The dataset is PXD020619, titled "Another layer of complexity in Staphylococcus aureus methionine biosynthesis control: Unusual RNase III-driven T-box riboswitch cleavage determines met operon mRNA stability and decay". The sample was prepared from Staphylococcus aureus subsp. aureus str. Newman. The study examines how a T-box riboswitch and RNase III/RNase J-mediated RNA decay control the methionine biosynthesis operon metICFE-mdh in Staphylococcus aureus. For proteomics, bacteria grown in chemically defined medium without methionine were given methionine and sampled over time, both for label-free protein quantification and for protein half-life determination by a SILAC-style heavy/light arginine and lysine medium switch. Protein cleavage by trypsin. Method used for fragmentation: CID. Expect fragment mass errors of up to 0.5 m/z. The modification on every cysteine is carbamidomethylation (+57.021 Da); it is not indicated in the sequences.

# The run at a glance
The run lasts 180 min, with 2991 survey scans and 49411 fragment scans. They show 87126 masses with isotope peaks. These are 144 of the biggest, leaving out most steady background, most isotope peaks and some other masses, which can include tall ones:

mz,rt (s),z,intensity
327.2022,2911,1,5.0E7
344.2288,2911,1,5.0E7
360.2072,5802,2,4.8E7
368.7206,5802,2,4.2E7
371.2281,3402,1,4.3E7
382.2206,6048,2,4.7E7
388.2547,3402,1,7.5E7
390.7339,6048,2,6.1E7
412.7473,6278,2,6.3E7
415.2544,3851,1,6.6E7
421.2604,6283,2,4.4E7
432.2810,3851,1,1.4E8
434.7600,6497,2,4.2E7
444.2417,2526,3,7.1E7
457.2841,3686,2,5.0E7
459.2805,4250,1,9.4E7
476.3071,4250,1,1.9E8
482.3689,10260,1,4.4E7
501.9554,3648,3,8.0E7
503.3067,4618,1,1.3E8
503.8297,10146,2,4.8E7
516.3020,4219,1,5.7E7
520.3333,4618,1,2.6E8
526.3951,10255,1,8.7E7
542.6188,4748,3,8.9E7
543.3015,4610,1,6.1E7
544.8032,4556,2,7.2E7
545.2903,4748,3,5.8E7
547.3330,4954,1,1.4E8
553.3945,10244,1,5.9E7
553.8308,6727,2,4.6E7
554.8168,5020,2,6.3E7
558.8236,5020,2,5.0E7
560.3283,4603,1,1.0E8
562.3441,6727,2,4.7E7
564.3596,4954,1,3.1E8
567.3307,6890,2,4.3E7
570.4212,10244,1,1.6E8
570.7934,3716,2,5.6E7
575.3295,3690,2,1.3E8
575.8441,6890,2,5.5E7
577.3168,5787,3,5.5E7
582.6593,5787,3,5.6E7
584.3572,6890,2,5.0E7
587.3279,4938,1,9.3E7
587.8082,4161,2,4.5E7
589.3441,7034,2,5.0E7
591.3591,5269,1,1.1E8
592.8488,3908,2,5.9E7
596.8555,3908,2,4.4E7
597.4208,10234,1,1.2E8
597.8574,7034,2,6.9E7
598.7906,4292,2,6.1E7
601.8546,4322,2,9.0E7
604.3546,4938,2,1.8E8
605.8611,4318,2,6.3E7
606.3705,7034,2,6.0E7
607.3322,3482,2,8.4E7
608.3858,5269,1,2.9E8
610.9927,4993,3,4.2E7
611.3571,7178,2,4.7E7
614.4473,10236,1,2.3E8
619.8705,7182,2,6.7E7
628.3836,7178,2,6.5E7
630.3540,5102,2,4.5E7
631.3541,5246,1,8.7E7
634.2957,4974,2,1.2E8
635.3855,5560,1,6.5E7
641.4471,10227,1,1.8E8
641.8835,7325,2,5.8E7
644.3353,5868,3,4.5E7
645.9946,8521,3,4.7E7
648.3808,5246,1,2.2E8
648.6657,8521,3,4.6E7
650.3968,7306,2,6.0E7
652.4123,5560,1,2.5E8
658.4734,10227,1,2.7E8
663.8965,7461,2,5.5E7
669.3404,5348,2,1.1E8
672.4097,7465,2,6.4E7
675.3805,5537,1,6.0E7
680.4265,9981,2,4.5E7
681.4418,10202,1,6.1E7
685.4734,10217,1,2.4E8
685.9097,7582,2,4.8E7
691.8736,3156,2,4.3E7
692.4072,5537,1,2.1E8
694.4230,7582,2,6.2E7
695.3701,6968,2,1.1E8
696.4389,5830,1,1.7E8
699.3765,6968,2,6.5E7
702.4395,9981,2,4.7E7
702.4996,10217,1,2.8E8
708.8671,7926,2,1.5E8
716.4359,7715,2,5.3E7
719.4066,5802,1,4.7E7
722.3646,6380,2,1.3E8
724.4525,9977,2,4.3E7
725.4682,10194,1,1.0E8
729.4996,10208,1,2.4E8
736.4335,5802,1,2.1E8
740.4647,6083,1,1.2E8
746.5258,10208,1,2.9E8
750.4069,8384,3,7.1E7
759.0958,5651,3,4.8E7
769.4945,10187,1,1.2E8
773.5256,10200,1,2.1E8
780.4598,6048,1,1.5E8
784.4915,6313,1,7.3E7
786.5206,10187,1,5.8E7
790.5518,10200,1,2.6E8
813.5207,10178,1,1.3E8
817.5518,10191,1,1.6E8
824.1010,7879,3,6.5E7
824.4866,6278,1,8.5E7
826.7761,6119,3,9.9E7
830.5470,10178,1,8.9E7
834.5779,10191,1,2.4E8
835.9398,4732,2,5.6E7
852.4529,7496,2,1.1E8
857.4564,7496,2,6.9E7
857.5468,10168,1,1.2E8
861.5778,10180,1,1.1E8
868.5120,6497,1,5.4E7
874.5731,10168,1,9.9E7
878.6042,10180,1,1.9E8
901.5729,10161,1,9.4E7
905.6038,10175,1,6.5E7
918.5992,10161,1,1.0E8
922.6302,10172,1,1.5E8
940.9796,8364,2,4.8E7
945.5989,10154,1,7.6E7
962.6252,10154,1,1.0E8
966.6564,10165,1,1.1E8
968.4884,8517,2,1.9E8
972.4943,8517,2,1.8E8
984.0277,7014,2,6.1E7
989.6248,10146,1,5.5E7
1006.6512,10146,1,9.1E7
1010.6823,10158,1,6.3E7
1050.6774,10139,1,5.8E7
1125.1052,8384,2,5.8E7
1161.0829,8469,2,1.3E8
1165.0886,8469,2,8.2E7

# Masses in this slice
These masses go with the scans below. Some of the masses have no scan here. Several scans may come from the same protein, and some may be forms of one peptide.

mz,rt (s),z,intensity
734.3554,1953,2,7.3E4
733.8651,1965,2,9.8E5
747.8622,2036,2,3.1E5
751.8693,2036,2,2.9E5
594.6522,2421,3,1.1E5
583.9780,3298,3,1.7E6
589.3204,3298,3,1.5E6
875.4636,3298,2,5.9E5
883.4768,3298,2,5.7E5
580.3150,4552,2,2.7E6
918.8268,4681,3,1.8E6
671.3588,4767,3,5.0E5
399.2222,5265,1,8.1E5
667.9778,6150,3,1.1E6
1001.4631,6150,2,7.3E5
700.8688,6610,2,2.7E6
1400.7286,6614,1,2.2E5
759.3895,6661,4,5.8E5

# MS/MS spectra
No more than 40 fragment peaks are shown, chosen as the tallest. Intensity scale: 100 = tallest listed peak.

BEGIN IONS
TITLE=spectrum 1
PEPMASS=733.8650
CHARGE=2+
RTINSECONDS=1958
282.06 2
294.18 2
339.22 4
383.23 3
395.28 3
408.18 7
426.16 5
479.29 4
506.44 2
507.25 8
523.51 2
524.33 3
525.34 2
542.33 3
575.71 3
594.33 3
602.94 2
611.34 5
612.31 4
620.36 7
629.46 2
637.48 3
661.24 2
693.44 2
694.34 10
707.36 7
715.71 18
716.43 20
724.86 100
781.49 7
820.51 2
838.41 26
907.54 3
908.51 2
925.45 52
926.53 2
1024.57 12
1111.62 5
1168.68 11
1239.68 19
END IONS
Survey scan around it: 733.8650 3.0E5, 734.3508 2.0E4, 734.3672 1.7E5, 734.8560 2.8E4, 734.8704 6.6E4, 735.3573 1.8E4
Peak assignments: 294.18 (y2), 395.28 (y3), 523.51 (y4), 637.48 (y5), 694.34 (y6), 781.49 (y7), 838.41 (y8), 925.45 (y9), 1024.57 (y10), 1111.62 (y11), 1168.68 (y12), 1239.68 (y13), 542.33 (b6), 629.46 (b7), 820.51 (y8-H2O), 907.54 (y9-H2O), 282.06 (b3-NH3), 339.22 (b4-NH3), 426.16 (b5-NH3), 524.33 (b6-H2O), 611.34 (b7-H2O), 724.86 (prec-H2O^2)
Candidate: QVAGSVSGSGNQTFK 99%
From: Bifunctional autolysin (atl, P0C5Z8)

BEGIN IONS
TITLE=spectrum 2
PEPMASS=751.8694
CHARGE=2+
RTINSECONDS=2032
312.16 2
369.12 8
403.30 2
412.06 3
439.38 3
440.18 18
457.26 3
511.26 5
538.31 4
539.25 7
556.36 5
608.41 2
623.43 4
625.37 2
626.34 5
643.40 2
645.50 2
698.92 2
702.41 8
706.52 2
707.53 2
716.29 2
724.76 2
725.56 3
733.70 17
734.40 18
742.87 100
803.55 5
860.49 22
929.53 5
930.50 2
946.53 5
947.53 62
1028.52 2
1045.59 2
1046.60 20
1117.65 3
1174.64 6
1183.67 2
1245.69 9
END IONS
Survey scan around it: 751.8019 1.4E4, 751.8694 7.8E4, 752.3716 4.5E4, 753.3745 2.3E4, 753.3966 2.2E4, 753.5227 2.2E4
Peak assignments: 403.30 (y3), 645.50 (y5), 702.41 (y6), 803.55 (y7), 860.49 (y8), 947.53 (y9), 1046.60 (y10), 1117.65 (y11), 1174.64 (y12), 1245.69 (y13), 623.43 (y13^2), 457.26 (b5), 556.36 (b6), 643.40 (b7), 929.53 (y9-H2O), 312.16 (b3-NH3), 369.12 (b4-NH3), 439.38 (b5-H2O), 440.18 (b5-NH3), 538.31 (b6-H2O), 539.25 (b6-NH3), 625.37 (b7-H2O), 626.34 (b7-NH3), 1183.67 (b13-H2O), 742.87 (prec-H2O^2)
Candidate: QEAGAVSGTGNQTFK[Label:13C(6)15N(2)] 99%
From: Bifunctional autolysin (atl, P0C5Z8)

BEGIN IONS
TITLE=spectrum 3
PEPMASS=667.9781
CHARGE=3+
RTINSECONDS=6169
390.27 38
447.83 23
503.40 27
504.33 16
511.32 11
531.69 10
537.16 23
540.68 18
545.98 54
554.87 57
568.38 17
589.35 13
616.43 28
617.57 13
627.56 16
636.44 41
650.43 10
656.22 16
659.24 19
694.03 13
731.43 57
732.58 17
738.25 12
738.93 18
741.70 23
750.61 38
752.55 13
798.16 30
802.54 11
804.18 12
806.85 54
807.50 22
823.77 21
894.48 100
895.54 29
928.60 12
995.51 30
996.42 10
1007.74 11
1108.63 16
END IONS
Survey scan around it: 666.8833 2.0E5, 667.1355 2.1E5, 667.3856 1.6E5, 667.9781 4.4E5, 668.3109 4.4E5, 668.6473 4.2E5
Peak assignments: 390.27 (y3), 503.40 (y4), 616.43 (y5), 731.43 (y6), 894.48 (y7), 447.83 (y7^2), 1007.74 (y8), 568.38 (y9^2), 589.35 (b5), 995.51 (b8), 1108.63 (b9), 554.87 (b9^2), 636.44 (b10^2), 694.03 (b11^2), 750.61 (b12^2), 806.85 (b13^2), 928.60 (b15^2), 545.98 (b9-H2O^2), 627.56 (b10-H2O^2), 798.16 (b13-H2O^2), 617.57 (y5 M+1), 732.58 (y6 M+1), 895.54 (y7 M+1), 996.42 (b8 M+1)
Candidate: SHNYSYDQLYDLINEK 99%
From: Bifunctional autolysin (atl, P0C5Z8)

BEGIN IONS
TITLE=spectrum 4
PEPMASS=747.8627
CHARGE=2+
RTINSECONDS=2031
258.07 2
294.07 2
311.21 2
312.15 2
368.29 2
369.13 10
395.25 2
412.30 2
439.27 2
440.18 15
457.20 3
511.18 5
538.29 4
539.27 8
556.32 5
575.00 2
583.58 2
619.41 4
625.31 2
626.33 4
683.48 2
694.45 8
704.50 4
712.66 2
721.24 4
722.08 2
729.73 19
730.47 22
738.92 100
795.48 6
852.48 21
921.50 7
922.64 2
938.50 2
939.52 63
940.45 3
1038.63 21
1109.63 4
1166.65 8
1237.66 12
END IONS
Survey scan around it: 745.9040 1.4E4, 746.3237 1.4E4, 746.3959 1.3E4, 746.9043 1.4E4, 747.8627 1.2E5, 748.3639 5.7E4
Compared with scan 2, the neutral mass is about 8.01 Da lighter. Recurring here: that scan's b5 and b6. Shifted by that mass: that scan's y3 to 395.25, y6 to 694.45, y7 to 795.48, y8 to 852.48, y9 to 939.52.
Peak assignments: 395.25 (y3), 694.45 (y6), 795.48 (y7), 852.48 (y8), 939.52 (y9), 1038.63 (y10), 1109.63 (y11), 1166.65 (y12), 1237.66 (y13), 457.20 (b5), 556.32 (b6), 921.50 (y9-H2O), 311.21 (b3-H2O), 368.29 (b4-H2O), 369.13 (b4-NH3), 439.27 (b5-H2O), 440.18 (b5-NH3), 538.29 (b6-H2O), 539.27 (b6-NH3), 625.31 (b7-H2O), 626.33 (b7-NH3), 738.92 (prec-H2O^2), 922.64 (y9-H2O M+1), 940.45 (y9 M+1)
Candidate: QEAGAVSGTGNQTFK 99%
From: Bifunctional autolysin (atl, P0C5Z8)

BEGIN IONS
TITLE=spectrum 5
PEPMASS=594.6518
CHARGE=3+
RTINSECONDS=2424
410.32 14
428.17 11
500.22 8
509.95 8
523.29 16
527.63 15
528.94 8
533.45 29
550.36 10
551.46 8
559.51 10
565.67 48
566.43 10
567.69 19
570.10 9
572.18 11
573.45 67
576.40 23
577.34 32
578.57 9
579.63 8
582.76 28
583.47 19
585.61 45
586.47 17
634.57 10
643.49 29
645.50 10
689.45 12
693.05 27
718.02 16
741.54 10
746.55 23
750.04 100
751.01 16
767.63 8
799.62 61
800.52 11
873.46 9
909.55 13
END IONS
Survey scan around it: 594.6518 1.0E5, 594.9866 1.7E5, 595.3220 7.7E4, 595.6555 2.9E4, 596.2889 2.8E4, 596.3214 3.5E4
Peak assignments: 410.32 (y4), 645.50 (y6), 746.55 (y7), 909.55 (y8), 570.10 (y10^2), 643.49 (y11^2), 693.05 (y12^2), 750.04 (y13^2), 799.62 (y14^2), 565.67 (y15^3), 873.46 (b8)
Candidate: SPVNVM[Oxidation]QTYTVK[Label:13C(6)15N(2)]PGTK[Label:13C(6)15N(2)] 99%
From: Bifunctional autolysin (atl, P0C5Z8)

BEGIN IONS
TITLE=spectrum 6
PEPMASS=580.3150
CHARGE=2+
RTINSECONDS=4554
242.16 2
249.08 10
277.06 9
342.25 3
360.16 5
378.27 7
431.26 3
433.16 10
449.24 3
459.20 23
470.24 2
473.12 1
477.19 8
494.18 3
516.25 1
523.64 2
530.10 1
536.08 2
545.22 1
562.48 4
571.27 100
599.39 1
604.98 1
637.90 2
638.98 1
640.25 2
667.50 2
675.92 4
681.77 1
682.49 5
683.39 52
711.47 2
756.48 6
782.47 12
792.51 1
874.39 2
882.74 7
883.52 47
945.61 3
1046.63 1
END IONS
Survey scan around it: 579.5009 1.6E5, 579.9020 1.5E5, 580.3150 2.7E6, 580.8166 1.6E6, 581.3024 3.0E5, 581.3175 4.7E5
Peak assignments: 242.16 (y2), 683.39 (y6), 342.25 (y6^2), 782.47 (y7), 883.52 (y8), 277.06 (b2), 378.27 (b3), 477.19 (b4), 433.16 (y8-H2O^2), 360.16 (b3-H2O), 459.20 (b4-H2O), 249.08 (a2), 449.24 (a4), 571.27 (prec-H2O^2)
Candidate: LYTVPWGTSK[Label:13C(6)15N(2)] 99%
From: Bifunctional autolysin (atl, P0C5Z8)

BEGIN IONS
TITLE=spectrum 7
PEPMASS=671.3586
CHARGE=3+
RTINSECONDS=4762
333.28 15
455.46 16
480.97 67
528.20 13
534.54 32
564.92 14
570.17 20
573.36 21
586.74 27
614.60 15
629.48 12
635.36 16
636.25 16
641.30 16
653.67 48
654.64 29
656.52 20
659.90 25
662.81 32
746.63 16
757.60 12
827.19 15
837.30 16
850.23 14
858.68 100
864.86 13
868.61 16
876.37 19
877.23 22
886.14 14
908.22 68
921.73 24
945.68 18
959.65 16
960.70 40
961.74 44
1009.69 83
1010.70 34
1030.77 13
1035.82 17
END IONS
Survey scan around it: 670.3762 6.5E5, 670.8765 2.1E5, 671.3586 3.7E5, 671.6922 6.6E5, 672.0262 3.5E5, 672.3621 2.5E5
Peak assignments: -
Candidate: unknown

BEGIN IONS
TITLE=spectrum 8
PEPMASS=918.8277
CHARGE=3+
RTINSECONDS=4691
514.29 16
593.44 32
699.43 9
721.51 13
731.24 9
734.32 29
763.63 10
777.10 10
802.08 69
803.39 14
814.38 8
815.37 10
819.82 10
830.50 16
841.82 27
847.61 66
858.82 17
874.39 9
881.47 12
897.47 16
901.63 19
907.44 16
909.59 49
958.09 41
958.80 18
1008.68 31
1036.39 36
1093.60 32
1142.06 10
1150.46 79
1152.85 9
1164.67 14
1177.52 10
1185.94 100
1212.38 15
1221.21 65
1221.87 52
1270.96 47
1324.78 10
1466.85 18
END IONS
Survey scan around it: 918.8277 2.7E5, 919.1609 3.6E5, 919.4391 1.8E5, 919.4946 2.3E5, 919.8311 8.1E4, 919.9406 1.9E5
Peak assignments: 734.32 (y6), 897.47 (y7), 1466.85 (y13), 802.08 (y14^2), 858.82 (y15^2), 958.09 (y17^2), 1036.39 (y19^2), 1150.46 (y21^2), 1185.94 (y22^2), 1221.21 (y23^2), 1270.96 (y24^2), 847.61 (y24^3), 881.47 (y25^3), 514.29 (y4-H2O), 1212.38 (y23-H2O^2), 1152.85 (b12 or b23-H2O^2)
Candidate: LTVAANNGVAQIK[Label:13C(6)15N(2)]PTNSGLYTTVYDK[Label:13C(6)15N(2)] 90%
From: Bifunctional autolysin (atl, P0C5Z8)

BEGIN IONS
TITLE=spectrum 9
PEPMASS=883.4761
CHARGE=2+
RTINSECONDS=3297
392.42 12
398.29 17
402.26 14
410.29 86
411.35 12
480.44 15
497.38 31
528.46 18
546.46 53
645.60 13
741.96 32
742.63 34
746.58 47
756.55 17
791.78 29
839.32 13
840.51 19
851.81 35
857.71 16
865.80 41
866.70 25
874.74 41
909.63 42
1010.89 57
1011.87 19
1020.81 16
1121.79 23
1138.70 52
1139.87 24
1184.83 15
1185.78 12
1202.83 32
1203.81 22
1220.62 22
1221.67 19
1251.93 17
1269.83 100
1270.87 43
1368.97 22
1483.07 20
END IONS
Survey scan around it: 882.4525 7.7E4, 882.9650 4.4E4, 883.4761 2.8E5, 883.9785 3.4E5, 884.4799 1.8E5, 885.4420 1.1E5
Relative to scan 5, the neutral mass is about 16.00 Da lighter. Shared peaks include that scan's y4, y6, y7 and y8. Moved by the same mass, divided by the ion's charge: scan 5's y13^2 to 741.96, y14^2 to 791.78.
Peak assignments: 410.29 (y4), 546.46 (y5), 645.60 (y6), 746.58 (y7), 909.63 (y8), 1138.70 (y10), 1269.83 (y11), 1368.97 (y12), 741.96 (y13^2), 791.78 (y14^2), 398.29 (b4), 497.38 (b5), 756.55 (b7), 1220.62 (b11), 392.42 (y4-H2O), 528.46 (y5-H2O), 480.44 (b5-NH3), 840.51 (b8-NH3), 1121.79 (y10-NH3 or b10), 874.74 (prec-H2O^2), 411.35 (y4 M+1), 1139.87 (y10 M+1), 1221.67 (b11 M+1), 1270.87 (y11 M+1)
Candidate: SPVNVMQTYTVK[Label:13C(6)15N(2)]PGTK[Label:13C(6)15N(2)] 99%
From: Bifunctional autolysin (atl, P0C5Z8)

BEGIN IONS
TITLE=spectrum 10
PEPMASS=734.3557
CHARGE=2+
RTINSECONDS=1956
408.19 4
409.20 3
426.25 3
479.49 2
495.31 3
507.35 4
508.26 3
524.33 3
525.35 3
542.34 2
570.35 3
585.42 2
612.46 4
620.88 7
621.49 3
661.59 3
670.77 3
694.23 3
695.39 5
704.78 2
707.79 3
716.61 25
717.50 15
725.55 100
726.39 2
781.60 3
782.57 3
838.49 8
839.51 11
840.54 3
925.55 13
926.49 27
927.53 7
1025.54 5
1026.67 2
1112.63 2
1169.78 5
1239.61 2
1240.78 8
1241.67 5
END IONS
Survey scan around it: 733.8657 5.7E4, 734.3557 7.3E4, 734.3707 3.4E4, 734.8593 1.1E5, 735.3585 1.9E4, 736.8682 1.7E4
Peak assignments: 695.39 (y6), 839.51 (y8), 926.49 (y9), 1025.54 (y10), 1112.63 (y11), 585.42 (y12^2), 1240.78 (y13), 620.88 (y13^2), 542.34 (b6), 426.25 (b5-NH3), 524.33 (b6-H2O), 525.35 (b6-NH3), 725.55 (prec-H2O^2), 840.54 (y8 M+1), 1026.67 (y10 M+1), 1241.67 (y13 M+1)
Candidate: QVAGSVSGSGN[Deamidated]QTFK 80%; or QVAGSVSGSGNQ[Deamidated]TFK 15%
Too few site-determining ions to place the modification firmly.
From: Bifunctional autolysin (atl, P0C5Z8)

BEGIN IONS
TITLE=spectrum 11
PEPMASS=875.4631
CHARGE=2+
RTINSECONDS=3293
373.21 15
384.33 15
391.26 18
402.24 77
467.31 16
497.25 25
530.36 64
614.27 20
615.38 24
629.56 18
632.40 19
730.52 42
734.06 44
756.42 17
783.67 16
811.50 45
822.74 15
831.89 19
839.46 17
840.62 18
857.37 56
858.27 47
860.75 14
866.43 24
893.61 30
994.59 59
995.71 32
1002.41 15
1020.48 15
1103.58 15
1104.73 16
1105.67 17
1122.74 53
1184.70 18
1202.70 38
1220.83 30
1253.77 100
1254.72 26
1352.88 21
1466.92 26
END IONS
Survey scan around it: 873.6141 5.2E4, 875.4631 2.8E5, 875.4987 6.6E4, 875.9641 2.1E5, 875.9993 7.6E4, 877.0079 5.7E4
Relative to scan 9, this peptide measures about 16.03 Da lighter. The peaks in common include scan 9's b5, b7 and b11. Shifted by that mass: that scan's y5 to 530.36, y6 to 629.56, y7 to 730.52, y8 to 893.61, y10 to 1122.74.
Peak assignments: 402.24 (y4), 530.36 (y5), 629.56 (y6), 730.52 (y7), 893.61 (y8), 994.59 (y9), 1122.74 (y10), 1253.77 (y11), 1352.88 (y12), 1466.92 (y13), 734.06 (y13^2), 783.67 (y14^2), 831.89 (y15^2), 497.25 (b5), 756.42 (b7), 857.37 (b8), 1020.48 (b9), 1220.83 (b11), 384.33 (y4-H2O), 1105.67 (y10-NH3), 839.46 (b8-H2O), 840.62 (b8-NH3), 1103.58 (b10-H2O), 1202.70 (b11-H2O), 1104.73 (y10-H2O or b10-NH3), 866.43 (prec-H2O^2), 995.71 (y9 M+1), 1254.72 (y11 M+1)
Candidate: SPVNVMQTYTVKPGTK 99%
From: Bifunctional autolysin (atl, P0C5Z8)

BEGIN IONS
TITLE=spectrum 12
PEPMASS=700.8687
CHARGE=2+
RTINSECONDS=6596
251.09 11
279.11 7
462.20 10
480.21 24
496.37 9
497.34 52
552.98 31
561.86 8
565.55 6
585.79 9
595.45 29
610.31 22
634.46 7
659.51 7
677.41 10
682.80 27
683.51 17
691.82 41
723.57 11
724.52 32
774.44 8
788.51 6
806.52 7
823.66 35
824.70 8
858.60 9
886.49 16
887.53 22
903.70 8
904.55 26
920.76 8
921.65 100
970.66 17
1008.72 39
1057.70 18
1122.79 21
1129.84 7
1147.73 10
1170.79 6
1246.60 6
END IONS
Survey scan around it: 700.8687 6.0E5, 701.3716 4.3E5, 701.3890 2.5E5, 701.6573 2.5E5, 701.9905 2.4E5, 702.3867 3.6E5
Peak assignments: 497.34 (y4), 610.31 (y5), 723.57 (y6), 921.65 (y8), 1008.72 (y9), 1122.79 (y10), 561.86 (y10^2), 279.11 (b2), 480.21 (b4), 904.55 (b8), 1147.73 (b10), 1246.60 (b11), 806.52 (y7-H2O), 903.70 (y8-H2O), 552.98 (y10-H2O^2), 634.46 (y11-H2O^2), 462.20 (b4-H2O), 774.44 (b7-NH3), 886.49 (b8-H2O), 887.53 (b8-NH3), 251.09 (a2), 691.82 (prec-H2O^2)
Candidate: DYNSPTLIGWVK[Label:13C(6)15N(2)] 99%
From: Bifunctional autolysin (atl, P0C5Z8)

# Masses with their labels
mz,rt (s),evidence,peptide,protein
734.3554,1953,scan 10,QVAGSVSGSGN[Deamidated]QTFK (site uncertain),atl
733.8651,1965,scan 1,QVAGSVSGSGNQTFK,atl
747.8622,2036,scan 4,QEAGAVSGTGNQTFK,atl
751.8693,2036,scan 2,QEAGAVSGTGNQTFK[Label:13C(6)15N(2)],atl
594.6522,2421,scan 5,SPVNVM[Oxidation]QTYTVK[Label:13C(6)15N(2)]PGTK[Label:13C(6)15N(2)],atl
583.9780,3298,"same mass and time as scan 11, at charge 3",SPVNVMQTYTVKPGTK,atl
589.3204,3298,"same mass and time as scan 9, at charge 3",SPVNVMQTYTVK[Label:13C(6)15N(2)]PGTK[Label:13C(6)15N(2)],atl
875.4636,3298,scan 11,SPVNVMQTYTVKPGTK,atl
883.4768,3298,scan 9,SPVNVMQTYTVK[Label:13C(6)15N(2)]PGTK[Label:13C(6)15N(2)],atl
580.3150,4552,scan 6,LYTVPWGTSK[Label:13C(6)15N(2)],atl
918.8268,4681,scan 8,LTVAANNGVAQIK[Label:13C(6)15N(2)]PTNSGLYTTVYDK[Label:13C(6)15N(2)],atl
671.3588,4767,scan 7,unlabelled,-
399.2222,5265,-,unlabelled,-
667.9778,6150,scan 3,SHNYSYDQLYDLINEK,atl
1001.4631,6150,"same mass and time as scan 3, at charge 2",SHNYSYDQLYDLINEK,atl
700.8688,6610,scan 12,DYNSPTLIGWVK[Label:13C(6)15N(2)],atl
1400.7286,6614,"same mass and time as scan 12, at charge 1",DYNSPTLIGWVK[Label:13C(6)15N(2)],atl
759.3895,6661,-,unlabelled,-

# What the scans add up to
- Scans 1, 2, 3, 4, 5, 6, 8, 9, 10, 11 and 12: 7 peptides of Bifunctional autolysin (atl, P0C5Z8). These scans cover residues 390-405, 441-466, 534-558, 665-676, 687-702 and 713-727 of its 1255 residues.